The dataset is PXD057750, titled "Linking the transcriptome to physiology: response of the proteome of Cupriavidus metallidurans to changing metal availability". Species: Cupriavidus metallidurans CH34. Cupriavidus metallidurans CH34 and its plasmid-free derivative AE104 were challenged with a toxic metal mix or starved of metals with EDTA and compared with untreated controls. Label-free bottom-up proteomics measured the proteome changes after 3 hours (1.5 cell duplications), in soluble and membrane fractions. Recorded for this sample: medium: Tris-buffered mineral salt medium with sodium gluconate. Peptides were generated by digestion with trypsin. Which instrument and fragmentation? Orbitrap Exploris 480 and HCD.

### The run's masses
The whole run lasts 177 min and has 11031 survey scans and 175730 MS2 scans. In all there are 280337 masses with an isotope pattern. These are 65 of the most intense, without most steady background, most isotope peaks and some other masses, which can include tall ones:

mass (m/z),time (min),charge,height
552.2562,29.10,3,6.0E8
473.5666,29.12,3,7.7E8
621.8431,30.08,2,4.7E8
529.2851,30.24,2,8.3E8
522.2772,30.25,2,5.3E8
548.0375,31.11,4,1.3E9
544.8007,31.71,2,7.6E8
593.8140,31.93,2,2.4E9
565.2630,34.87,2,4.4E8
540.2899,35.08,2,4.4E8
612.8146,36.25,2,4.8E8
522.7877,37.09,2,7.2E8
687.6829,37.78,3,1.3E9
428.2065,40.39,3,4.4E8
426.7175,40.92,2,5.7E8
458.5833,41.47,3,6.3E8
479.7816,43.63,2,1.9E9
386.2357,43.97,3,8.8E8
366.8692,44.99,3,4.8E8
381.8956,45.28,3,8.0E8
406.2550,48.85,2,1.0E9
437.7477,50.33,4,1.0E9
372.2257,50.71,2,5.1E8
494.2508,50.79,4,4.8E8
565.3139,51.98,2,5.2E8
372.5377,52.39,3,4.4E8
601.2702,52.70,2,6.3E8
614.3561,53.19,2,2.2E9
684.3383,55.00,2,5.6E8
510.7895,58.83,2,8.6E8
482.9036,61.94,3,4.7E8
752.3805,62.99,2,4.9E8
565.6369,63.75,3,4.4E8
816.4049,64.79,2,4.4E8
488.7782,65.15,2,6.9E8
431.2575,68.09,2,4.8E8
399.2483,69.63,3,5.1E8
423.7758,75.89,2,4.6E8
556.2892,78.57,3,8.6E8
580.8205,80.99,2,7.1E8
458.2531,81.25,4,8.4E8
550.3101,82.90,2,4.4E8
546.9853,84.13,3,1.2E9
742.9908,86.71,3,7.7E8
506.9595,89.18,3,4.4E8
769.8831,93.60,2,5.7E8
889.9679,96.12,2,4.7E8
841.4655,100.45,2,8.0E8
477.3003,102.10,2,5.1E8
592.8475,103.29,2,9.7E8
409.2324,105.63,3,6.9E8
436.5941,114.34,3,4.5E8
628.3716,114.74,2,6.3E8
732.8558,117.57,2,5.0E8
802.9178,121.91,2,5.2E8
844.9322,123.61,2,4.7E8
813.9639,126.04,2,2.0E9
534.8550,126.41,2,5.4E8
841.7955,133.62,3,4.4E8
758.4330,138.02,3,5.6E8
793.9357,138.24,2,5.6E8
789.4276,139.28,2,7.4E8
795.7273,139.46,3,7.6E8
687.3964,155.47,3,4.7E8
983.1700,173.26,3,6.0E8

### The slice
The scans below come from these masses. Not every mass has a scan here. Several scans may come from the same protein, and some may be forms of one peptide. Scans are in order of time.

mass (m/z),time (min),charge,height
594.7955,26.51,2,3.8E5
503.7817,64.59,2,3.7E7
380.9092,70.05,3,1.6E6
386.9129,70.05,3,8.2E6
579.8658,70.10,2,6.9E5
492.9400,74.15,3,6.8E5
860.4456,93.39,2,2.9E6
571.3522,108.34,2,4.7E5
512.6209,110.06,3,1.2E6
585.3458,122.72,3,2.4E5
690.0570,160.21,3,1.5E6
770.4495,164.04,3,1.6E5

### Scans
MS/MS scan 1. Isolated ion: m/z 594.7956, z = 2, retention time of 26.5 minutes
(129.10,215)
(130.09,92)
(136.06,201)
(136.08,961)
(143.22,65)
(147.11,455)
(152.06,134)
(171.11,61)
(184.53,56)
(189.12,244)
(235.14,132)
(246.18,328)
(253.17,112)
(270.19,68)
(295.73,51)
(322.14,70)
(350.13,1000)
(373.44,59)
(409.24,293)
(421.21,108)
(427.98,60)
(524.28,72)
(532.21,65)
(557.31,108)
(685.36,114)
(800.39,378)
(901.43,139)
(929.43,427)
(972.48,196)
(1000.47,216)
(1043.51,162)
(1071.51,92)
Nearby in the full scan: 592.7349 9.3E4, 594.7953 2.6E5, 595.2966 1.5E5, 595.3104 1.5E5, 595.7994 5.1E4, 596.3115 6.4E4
Explained peaks: y2+ +AV = 189.12 | b2+ +IR = 270.19 | b5+ +TGE = 557.31 | b6+ +Q = 685.36 | b7+ +D = 800.39 | b8+ +E = 929.43 | b9+ +A = 1000.47 | b10+ +A = 1071.51 | y2-H2O+ = 171.11 | b2-NH3+ = 253.17 | a9+ = 972.48 | a10+ = 1043.51
Possible identities:
1. IRTGEQDEAAV (prob. 0.99)

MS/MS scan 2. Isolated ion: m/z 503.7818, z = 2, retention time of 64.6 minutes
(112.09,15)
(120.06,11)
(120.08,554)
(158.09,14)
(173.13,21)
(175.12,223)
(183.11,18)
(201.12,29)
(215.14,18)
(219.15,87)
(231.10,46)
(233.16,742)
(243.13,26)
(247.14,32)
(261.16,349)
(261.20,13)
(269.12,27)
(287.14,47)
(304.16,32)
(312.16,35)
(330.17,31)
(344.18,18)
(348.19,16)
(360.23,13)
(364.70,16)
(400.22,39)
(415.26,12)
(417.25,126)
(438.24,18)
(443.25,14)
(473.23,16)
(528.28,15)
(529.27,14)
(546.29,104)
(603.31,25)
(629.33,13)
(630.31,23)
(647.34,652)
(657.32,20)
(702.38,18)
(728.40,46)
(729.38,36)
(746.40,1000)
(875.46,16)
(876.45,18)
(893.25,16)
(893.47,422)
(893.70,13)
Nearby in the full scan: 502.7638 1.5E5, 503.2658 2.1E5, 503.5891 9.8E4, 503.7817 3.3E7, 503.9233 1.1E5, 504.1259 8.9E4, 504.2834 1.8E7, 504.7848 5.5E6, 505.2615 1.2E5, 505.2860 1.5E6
Explained peaks: y1+ +R = 175.12 | y2+ +E = 304.16 | y3+ +I = 417.25 | y4+ +E = 546.29 | y5+ +T = 647.34 | y6+ +V = 746.40 | y7+ +F = 893.47 | b2+ +IF = 261.16 | b3+ +V = 360.23 | y1-NH3+ = 158.09 | y2-NH3+ = 287.14 | y3-NH3+ = 400.22 | y4-H2O+ = 528.28 | y5-H2O+ = 629.33 | y5-NH3+ = 630.31 | y6-NH3+ = 729.38 | y6-H2O++ = 364.70 | y7-H2O+ = 875.46 | y7-H2O++ = 438.24 | a2+ = 233.16 | int VT-CO = 173.13 | int VT-H2O = 183.11 | int VT = 201.12 | int EI-CO = 215.14 | int FV-CO = 219.15 | int TE = 231.10 | int EI = 243.13 | int FV = 247.14 | int VTE-H2O = 312.16 | int VTE = 330.17 | int TEI = 344.18 | int FVT = 348.19 | int VTEI = 443.25 | int TEIE = 473.23 | Imm-R-NH3 = 112.09 | Imm-F = 120.08
Possible identities:
1. IFVTEIER (prob. 0.99)

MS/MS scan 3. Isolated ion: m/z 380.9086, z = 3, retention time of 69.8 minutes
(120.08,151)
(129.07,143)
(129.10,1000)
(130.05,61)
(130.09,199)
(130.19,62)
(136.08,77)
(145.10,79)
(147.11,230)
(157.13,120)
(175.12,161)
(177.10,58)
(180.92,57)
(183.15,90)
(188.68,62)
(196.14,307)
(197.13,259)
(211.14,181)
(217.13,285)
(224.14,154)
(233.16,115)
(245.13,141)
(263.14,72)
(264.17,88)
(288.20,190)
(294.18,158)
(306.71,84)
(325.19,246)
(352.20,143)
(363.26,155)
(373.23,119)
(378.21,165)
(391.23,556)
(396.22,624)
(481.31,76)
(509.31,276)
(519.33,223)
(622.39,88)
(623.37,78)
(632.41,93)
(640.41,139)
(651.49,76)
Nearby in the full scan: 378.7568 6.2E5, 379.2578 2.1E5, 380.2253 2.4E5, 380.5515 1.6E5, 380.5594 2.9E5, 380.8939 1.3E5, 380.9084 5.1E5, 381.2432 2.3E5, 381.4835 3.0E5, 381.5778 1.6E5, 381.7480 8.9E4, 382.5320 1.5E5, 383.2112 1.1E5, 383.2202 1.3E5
Explained peaks: y1+ +K = 147.11 | y2+ +F = 294.18 | y3+ +P = 391.23 | y4+ +K = 519.33 | y5+ +I = 632.41 | b3+ +QIT[Dehydrated] = 325.19 | b4+ +A = 396.22 | b5+ +I = 509.31 | b6+ +I = 622.39 | y1-H2O+ = 129.10 | y1-NH3+ = 130.09 | y3-H2O+ = 373.23 | b2-H2O+ = 224.14 | b4-H2O+ = 378.21 | a5+ = 481.31 | int IT[Dehydrated] = 197.13 | int PF-CO = 217.13 | int PF = 245.13 | Imm-F = 120.08
Possible identities:
1. QIT[Dehydrated]AIIKPFK (prob. 0.80)
2. another sequence or form (prob. 0.20)

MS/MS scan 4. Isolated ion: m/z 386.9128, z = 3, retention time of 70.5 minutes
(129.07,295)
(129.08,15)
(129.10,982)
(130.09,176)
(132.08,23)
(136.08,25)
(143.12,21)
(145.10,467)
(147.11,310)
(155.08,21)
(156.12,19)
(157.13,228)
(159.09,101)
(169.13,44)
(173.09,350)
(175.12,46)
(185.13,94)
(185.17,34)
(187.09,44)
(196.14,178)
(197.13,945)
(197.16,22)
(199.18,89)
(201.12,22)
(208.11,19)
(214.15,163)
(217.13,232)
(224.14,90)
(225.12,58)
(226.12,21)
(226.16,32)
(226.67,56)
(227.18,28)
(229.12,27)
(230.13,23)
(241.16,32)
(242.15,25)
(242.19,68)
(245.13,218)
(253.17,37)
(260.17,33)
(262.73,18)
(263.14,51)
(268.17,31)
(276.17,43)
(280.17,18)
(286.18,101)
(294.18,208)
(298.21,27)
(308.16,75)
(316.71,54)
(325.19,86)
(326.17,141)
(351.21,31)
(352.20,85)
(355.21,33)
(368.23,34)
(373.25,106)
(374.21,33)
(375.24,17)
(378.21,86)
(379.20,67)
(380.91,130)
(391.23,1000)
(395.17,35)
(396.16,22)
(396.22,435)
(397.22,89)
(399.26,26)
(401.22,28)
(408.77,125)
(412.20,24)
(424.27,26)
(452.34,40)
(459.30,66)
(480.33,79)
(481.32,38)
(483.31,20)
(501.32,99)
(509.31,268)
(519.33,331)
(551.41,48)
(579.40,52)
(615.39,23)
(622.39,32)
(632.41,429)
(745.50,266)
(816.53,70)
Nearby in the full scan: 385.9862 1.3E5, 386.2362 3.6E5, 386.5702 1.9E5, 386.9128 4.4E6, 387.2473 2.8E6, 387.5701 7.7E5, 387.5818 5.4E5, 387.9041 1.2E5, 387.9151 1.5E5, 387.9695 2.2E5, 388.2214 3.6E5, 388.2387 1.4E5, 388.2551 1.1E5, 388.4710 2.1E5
Explained peaks: y1+ +K = 147.11 | y2+ +F = 294.18 | y3+ +P = 391.23 | y4+ +K = 519.33 | y4++ = 260.17 | y5+ +I = 632.41 | y5++ = 316.71 | y6+ +I = 745.50 | y6++ = 373.25 | y7+ +A = 816.53 | y7++ = 408.77 | y8++ +T = 459.30 | b2+ +QI = 242.15 | y1-H2O+ = 129.10 | y1-NH3+ = 130.09 | y2-H2O+ = 276.17 | y3-NH3+ = 374.21 | y4-H2O+ = 501.32 | y5-NH3+ = 615.39 | b2-H2O+ = 224.14 | b2-NH3+ = 225.12 | b3-H2O+ = 325.19 | b3-NH3+ = 326.17 | b4-H2O+ = 396.22 | b5-H2O+ = 509.31 | b6-H2O+ = 622.39 | b8-H2O++ = 424.27 | a2+ = 214.15 | p-H2O+++ = 380.91 | int TA-CO = 145.10 | int TA-H2O = 155.08 | int AI-CO = 157.13 | int TA = 173.09 | int AI = 185.13 | int II-CO = 199.18 | int PF-CO = 217.13 | int KP = 226.16 | int II = 227.18 | int IK = 242.19 | int PF = 245.13 | int ITA-H2O = 268.17 | int ITA = 286.18 | int AII = 298.21 | int ITAI = 399.26
Possible identities:
1. QITAIIKPFK (prob. 0.99)

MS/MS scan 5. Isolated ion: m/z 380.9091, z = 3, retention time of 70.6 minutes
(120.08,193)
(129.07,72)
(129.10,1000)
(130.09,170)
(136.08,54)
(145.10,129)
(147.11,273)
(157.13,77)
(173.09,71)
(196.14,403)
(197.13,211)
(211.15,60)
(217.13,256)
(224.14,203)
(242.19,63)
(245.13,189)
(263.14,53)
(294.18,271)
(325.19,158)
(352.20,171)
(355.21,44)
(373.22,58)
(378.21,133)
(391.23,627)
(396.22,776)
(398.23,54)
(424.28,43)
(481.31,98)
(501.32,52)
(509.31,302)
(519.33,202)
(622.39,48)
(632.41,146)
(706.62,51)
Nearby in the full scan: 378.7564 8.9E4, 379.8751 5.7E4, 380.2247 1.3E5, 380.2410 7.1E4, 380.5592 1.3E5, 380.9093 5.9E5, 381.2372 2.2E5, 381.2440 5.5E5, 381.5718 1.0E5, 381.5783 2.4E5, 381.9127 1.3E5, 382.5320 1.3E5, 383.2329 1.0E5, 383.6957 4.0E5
Relative to scan 4, this peptide measures about 18.01 Da lighter. Recurring here: that scan's y1+, y2+, y3+, y4+ and y5+.
Explained peaks: y1+ +K = 147.11 | y2+ +F = 294.18 | y3+ +P = 391.23 | y4+ +K = 519.33 | y5+ +I = 632.41 | b3+ +QIT[Dehydrated] = 325.19 | b4+ +A = 396.22 | b5+ +I = 509.31 | b6+ +I = 622.39 | y1-H2O+ = 129.10 | y1-NH3+ = 130.09 | y3-H2O+ = 373.22 | y4-H2O+ = 501.32 | b2-H2O+ = 224.14 | b4-H2O+ = 378.21 | a5+ = 481.31 | int IT[Dehydrated] = 197.13 | int PF-CO = 217.13 | int IK = 242.19 | int PF = 245.13 | Imm-F = 120.08
Possible identities:
1. QIT[Dehydrated]AIIKPFK (prob. 0.80)
2. another sequence or form (prob. 0.20)

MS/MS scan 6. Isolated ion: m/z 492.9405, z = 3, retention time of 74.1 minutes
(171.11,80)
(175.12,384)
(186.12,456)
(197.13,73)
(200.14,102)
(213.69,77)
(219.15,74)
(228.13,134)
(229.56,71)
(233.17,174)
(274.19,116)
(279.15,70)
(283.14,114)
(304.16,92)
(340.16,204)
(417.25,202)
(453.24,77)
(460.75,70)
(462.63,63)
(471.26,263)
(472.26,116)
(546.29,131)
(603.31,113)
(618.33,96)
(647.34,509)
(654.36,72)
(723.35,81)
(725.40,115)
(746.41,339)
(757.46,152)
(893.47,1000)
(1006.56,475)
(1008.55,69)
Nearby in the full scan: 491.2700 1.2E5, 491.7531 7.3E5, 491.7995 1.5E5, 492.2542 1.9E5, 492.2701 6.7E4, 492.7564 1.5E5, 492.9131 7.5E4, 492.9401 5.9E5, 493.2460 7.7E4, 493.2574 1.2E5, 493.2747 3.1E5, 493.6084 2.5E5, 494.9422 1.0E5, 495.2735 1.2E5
Compared with scan 2, this peptide measures about 470.25 Da heavier. The peaks in common include that scan's y1+, y2+, y3+, y4+, y5+, y6+ and y7+.
Explained peaks: y1+ +R = 175.12 | y2+ +E = 304.16 | y3+ +I = 417.25 | y4+ +E = 546.29 | y5+ +T = 647.34 | y6+ +V = 746.41 | y7+ +F = 893.47 | y8+ +I = 1006.56 | b2+ +IG = 171.11 | b5+ +DGK = 471.26 | b5-H2O+ = 453.24 | int GK = 186.12
Possible identities:
1. IGDGKIFVTEIER (prob. 0.99)

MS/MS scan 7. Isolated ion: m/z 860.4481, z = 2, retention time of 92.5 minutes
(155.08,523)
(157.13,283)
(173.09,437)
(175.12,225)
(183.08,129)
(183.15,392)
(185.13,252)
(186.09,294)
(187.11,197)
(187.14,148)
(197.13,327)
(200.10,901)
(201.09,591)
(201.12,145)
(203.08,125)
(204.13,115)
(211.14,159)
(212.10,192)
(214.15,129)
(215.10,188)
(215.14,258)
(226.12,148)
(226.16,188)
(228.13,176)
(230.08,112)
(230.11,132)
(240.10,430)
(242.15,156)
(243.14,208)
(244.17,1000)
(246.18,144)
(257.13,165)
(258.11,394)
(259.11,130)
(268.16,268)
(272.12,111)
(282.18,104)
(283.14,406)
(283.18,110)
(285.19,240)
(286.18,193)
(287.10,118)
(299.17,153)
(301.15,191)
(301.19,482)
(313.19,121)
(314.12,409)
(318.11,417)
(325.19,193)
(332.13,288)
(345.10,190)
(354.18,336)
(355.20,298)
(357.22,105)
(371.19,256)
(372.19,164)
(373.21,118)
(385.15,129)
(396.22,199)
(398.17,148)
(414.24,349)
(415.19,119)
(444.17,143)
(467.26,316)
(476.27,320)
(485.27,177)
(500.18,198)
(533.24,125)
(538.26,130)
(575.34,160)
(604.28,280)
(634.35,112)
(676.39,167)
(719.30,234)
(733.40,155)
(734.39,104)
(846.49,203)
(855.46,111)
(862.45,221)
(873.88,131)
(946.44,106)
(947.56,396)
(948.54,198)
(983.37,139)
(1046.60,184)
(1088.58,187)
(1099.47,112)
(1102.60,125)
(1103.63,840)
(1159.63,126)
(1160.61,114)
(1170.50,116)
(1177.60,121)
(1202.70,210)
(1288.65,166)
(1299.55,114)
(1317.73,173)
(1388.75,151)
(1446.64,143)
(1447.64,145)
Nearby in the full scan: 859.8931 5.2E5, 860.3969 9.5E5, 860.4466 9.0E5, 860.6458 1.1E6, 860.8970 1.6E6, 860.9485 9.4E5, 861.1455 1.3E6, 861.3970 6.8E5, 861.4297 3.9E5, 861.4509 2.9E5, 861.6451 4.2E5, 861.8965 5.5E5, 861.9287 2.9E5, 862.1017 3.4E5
Explained peaks: y2+ +VK = 246.18 | y4+ +TE = 476.27 | y5+ +V = 575.34 | y6+ +T = 676.39 | y8+ +GL = 846.49 | y10+ +VT = 1046.60 | y11+ +G = 1103.63 | y12+ +V = 1202.70 | y13+ +D = 1317.73 | y14+ +A = 1388.75 | b2+ +EA = 201.09 | b3+ +M = 332.13 | y3-H2O+ = 357.22 | b2-H2O+ = 183.08 | b3-H2O+ = 314.12 | b4-H2O+ = 385.15 | b5-H2O+ = 500.18 | a2+ = 173.09 | int DVG = 272.12 | int MAD = 318.11 | int DVGV = 371.19 | int TGLT = 373.21
Possible identities:
1. EAMADVGVTGLTVTEVK (prob. 0.99)

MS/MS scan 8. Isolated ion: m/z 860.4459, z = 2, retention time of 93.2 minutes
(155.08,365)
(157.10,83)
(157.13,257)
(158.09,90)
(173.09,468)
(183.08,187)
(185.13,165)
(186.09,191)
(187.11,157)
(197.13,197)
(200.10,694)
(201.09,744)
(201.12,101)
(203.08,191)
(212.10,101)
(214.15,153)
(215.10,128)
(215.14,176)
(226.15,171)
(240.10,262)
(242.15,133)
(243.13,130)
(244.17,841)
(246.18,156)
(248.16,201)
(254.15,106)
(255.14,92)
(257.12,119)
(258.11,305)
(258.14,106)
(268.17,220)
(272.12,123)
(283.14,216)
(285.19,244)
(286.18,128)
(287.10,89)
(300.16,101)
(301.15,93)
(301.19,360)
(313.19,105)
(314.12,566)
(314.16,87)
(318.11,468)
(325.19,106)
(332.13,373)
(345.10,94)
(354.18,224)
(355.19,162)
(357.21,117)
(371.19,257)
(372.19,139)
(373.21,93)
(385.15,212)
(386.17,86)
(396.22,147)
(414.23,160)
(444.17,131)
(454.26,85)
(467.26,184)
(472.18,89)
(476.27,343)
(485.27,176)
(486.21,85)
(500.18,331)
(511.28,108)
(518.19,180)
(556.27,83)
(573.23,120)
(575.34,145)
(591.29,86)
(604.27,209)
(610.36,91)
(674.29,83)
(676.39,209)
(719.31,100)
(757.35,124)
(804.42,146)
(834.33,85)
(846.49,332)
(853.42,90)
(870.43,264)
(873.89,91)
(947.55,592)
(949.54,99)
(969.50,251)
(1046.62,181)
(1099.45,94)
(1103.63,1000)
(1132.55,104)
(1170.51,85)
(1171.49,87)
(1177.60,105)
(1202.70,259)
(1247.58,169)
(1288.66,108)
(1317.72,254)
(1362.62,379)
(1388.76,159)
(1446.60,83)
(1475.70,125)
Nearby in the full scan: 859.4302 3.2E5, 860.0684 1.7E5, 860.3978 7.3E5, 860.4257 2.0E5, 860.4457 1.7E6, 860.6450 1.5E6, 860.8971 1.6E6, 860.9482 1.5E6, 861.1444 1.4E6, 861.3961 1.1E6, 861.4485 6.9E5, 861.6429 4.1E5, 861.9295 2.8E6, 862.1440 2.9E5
Same precursor as scan 7. Recurring here: that scan's y5+, y6+, y8+, y10+, y11+, y12+, y13+ and y14+.
Explained peaks: y2+ +VK = 246.18 | y4+ +TE = 476.27 | y5+ +V = 575.34 | y6+ +T = 676.39 | y8+ +GL = 846.49 | y9+ +T = 947.55 | y10+ +V = 1046.62 | y11+ +G = 1103.63 | y12+ +V = 1202.70 | y13+ +D = 1317.72 | y14+ +A = 1388.76 | b2+ +EA = 201.09 | b3+ +M = 332.13 | b5+ +AD = 518.19 | b7+ +VG = 674.29 | y3-H2O+ = 357.21 | b2-H2O+ = 183.08 | b3-H2O+ = 314.12 | b4-H2O+ = 385.15 | b5-H2O+ = 500.18 | a2+ = 173.09 | int DVG = 272.12 | int MAD = 318.11 | int DVGV = 371.19 | int TGLT = 373.21
Possible identities:
1. EAMADVGVTGLTVTEVK (prob. 0.99)

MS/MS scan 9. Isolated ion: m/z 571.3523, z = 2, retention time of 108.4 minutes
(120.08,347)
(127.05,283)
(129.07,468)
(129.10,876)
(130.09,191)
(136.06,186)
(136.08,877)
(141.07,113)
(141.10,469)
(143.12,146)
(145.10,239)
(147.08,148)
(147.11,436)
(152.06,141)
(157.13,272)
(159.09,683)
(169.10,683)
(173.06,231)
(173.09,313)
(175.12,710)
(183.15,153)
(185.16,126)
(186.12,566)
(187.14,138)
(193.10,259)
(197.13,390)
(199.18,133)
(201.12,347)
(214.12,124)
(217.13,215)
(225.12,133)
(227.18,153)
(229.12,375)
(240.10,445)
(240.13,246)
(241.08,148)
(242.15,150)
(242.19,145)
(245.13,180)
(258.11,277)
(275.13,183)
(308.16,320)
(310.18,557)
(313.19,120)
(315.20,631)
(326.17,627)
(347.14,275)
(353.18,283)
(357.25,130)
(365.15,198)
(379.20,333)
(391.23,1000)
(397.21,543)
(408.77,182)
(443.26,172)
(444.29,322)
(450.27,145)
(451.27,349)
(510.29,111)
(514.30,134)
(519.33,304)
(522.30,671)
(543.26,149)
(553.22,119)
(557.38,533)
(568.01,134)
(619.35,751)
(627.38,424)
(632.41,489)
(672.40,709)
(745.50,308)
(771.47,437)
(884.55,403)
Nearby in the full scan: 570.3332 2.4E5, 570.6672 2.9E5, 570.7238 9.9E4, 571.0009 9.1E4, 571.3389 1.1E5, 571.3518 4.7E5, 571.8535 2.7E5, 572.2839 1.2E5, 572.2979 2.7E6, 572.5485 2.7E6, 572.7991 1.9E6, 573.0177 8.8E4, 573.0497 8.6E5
Compared with scan 4, this peptide measures about 17.03 Da lighter. Shared peaks include scan 4's y1+, y3+, y4+, y5+, y6+ and y7++. Moved by the same mass: scan 4's b2+ to 225.12.
Explained peaks: y1+ +K = 147.11 | y3+ +PF = 391.23 | y4+ +K = 519.33 | y5+ +I = 632.41 | y6+ +I = 745.50 | y7++ +A = 408.77 | b2+ +[Gln->pyro-Glu]-QI = 225.12 | b3+ +T = 326.17 | b4+ +A = 397.21 | y1-H2O+ = 129.10 | y1-NH3+ = 130.09 | b3-H2O+ = 308.16 | b4-H2O+ = 379.20 | a2+ = 197.13 | Imm-F = 120.08
Possible identities:
1. [Gln->pyro-Glu]-QITAIIKPFK (prob. 0.99)

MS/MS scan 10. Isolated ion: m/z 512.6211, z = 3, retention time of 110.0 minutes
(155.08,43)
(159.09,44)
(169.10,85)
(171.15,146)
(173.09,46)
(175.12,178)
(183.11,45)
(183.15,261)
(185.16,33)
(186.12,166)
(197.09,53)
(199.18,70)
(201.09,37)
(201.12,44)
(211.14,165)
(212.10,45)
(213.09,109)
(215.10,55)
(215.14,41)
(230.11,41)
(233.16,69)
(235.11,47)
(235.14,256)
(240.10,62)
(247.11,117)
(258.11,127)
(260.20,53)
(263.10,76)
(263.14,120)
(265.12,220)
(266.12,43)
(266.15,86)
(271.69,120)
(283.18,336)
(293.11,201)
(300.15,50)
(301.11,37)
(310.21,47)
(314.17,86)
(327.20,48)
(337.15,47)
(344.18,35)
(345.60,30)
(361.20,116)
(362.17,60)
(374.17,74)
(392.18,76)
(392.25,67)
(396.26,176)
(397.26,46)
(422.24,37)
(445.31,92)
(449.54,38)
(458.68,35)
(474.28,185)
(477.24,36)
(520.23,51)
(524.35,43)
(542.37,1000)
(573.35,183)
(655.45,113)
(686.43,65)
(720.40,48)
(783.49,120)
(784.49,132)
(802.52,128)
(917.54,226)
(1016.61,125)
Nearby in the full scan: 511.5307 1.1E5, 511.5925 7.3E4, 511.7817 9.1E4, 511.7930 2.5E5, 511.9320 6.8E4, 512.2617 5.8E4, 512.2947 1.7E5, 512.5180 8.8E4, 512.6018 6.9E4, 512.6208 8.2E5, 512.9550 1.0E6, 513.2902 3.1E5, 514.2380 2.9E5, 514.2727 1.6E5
Explained peaks: y2+ +IK = 260.20 | y3+ +K[Carbamidomethyl] = 445.31 | y4+ +P = 542.37 | y4++ = 271.69 | y5+ +L = 655.45 | y6+ +F = 802.52 | y7+ +D = 917.54 | y8+ +V = 1016.61 | b3+ +GAE = 258.11 | b5+ +YV = 520.23 | y4-H2O+ = 524.35 | b3-H2O+ = 240.10 | a3+ = 230.11 | int VVD = 314.17 | int EYV-H2O = 374.17 | int EYV = 392.18 | int LPK[Carbamidomethyl] = 396.26
Possible identities:
1. GAEYVVDFLPK[Carbamidomethyl]IK (prob. 0.90)

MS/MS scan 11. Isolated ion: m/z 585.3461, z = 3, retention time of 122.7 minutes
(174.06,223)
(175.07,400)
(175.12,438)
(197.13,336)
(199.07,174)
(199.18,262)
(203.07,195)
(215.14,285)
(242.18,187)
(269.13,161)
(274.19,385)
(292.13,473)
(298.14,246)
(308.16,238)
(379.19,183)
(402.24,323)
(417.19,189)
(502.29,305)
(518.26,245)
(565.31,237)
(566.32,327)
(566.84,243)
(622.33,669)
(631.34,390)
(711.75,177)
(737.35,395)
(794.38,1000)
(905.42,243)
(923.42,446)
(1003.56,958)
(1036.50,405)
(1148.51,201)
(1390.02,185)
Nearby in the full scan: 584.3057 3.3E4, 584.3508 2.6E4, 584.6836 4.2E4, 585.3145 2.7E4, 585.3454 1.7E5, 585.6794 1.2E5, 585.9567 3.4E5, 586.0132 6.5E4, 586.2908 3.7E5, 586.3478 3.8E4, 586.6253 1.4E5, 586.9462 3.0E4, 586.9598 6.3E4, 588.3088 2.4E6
Explained peaks: y1+ +R = 175.12 | y2+ +V = 274.19 | y4+ +DE = 518.26 | y5+ +L = 631.34 | y8+ +PFK = 1003.56 | y8++ = 502.29 | y9++ +K = 566.32 | b3-H2O+ = 308.16 | b4-H2O+ = 379.19 | a2+ = 197.13
Possible identities:
1. [Gln->pyro-Glu]-QITAIIKPFKLDEVR (prob. 0.90)

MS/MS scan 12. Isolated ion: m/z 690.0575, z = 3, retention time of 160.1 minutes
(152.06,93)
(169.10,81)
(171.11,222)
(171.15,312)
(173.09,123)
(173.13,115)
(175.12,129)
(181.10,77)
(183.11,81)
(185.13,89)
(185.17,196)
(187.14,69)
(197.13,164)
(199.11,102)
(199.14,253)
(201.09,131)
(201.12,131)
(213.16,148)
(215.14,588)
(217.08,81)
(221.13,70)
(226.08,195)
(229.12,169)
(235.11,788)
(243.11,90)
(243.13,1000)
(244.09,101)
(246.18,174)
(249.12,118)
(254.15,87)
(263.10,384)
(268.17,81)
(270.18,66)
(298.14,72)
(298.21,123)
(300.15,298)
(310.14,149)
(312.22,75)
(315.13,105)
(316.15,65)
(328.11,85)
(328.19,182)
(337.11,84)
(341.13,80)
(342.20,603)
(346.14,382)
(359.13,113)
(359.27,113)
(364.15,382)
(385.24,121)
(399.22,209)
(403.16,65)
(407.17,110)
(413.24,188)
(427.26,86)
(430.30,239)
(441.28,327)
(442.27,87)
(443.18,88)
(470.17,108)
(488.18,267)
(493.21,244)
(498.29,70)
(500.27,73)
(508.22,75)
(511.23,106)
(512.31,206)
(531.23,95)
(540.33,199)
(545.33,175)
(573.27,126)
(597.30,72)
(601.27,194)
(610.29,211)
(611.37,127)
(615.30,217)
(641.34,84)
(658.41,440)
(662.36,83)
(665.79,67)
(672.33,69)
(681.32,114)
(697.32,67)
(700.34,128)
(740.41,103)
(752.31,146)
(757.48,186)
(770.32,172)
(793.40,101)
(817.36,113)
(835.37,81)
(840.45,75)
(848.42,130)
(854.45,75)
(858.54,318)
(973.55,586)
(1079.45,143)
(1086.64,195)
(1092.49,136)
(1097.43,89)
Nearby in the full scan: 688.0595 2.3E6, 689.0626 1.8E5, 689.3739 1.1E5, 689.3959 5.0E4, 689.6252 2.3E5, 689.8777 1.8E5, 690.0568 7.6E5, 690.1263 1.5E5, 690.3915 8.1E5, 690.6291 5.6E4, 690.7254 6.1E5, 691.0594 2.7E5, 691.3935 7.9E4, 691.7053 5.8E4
Explained peaks: y2+ +VK = 246.18 | y3+ +I = 359.27 | y4+ +A = 430.30 | y5+ +D = 545.33 | y6+ +L = 658.41 | y7+ +V = 757.48 | y8+ +T = 858.54 | y9+ +D = 973.55 | y10+ +L = 1086.64 | b2+ +IE = 243.13 | b3+ +V = 342.20 | b4+ +V = 441.28 | b6+ +VA = 611.37 | b7+ +E = 740.41 | b8+ +N = 854.45 | a2+ = 215.14 | int VVA = 270.18 | int DTV-H2O = 298.14 | int VVV = 298.21 | int VAE = 300.15 | int AEN = 315.13 | int DTV = 316.15 | int EVV = 328.19 | int VVAE = 399.22 | int LDAI = 413.24 | int EVVV = 427.26
Possible identities:
1. IEVVVAENQLDTVLDAIVK (prob. 0.99)

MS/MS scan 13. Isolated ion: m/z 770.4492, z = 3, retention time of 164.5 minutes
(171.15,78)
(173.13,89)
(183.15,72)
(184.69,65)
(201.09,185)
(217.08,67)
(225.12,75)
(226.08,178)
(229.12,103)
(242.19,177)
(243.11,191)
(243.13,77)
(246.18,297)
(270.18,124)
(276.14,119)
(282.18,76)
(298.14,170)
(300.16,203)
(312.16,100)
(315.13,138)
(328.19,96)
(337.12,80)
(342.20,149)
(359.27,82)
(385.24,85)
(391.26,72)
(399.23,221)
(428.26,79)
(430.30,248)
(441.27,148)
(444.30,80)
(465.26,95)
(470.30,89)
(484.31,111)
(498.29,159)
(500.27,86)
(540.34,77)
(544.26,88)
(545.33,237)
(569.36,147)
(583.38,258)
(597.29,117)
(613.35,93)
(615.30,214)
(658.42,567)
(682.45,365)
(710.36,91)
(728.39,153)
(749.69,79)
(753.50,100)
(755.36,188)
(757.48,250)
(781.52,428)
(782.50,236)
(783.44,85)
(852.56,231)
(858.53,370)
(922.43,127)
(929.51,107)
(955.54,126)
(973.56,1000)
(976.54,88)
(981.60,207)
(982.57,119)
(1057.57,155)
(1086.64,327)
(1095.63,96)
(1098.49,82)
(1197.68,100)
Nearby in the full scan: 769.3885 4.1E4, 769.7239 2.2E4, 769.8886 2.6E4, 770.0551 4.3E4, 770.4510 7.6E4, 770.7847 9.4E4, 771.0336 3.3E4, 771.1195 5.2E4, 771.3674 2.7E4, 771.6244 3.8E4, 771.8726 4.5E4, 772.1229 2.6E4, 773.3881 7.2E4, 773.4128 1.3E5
Against scan 12, the neutral mass is about 241.18 Da heavier. Recurring here: that scan's y3+, y4+, y5+, y6+, y7+, y8+, y9+ and y10+. Shifted by that mass: scan 12's b2+ to 484.31 (b4+ here), b3+ to 583.38 (b5+ here), b4+ to 682.45 (b6+ here), b6+ to 852.56 (b8+ here), b7+ to 981.60 (b9+ here).
Explained peaks: y2+ +VK = 246.18 | y3+ +I = 359.27 | y4+ +A = 430.30 | y5+ +D = 545.33 | y6+ +L = 658.42 | y7+ +V = 757.48 | y8+ +T = 858.53 | y9+ +D = 973.56 | y10+ +L = 1086.64 | b2+ +IK = 242.19 | b4+ +IE = 484.31 | b5+ +V = 583.38 | b6+ +V = 682.45 | b7+ +V = 781.52 | b7++ = 391.26 | b8+ +A = 852.56 | b9+ +E = 981.60 | b10+ +N = 1095.63 | y9-H2O+ = 955.54 | y11-NH3+ = 1197.68 | int AE = 201.09 | int IE-H2O = 225.12 | int EV = 229.12 | int NQ = 243.11 | int IE = 243.13 | int VVA = 270.18 | int VAE = 300.16 | int AEN = 315.13 | int EVV = 328.19 | int IEV = 342.20 | int VVAE = 399.23 | int IEVV = 441.27
Possible identities:
1. IKIEVVVAENQLDTVLDAIVK (prob. 0.99)

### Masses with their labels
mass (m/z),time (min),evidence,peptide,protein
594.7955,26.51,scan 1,IRTGEQDEAAV,glnB
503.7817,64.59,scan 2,IFVTEIER,glnB
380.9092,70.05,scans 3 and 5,QIT[Dehydrated]AIIKPFK (uncertain),"glnB, if the peptide is right"
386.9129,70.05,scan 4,QITAIIKPFK,glnB
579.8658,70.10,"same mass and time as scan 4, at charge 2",QITAIIKPFK,glnB
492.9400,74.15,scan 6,IGDGKIFVTEIER,glnB
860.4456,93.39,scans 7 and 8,EAMADVGVTGLTVTEVK,glnB
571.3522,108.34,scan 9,[Gln->pyro-Glu]-QITAIIKPFK,glnB
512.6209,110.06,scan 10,GAEYVVDFLPK[Carbamidomethyl]IK,glnB
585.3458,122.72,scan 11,[Gln->pyro-Glu]-QITAIIKPFKLDEVR,glnB
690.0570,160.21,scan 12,IEVVVAENQLDTVLDAIVK,glnB
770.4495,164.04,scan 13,IKIEVVVAENQLDTVLDAIVK,glnB

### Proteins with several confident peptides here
- Scans 1, 2, 4, 6, 7, 8, 9, 10, 11, 12 and 13: 9 peptides of Regulatory protein P-II for glutamine synthetase (glnB, Q1LQK9). These scans cover residues 3-34, 48-79, 86-98 and 102-112 of its 112 residues. Scans 3 and 5 may belong here too.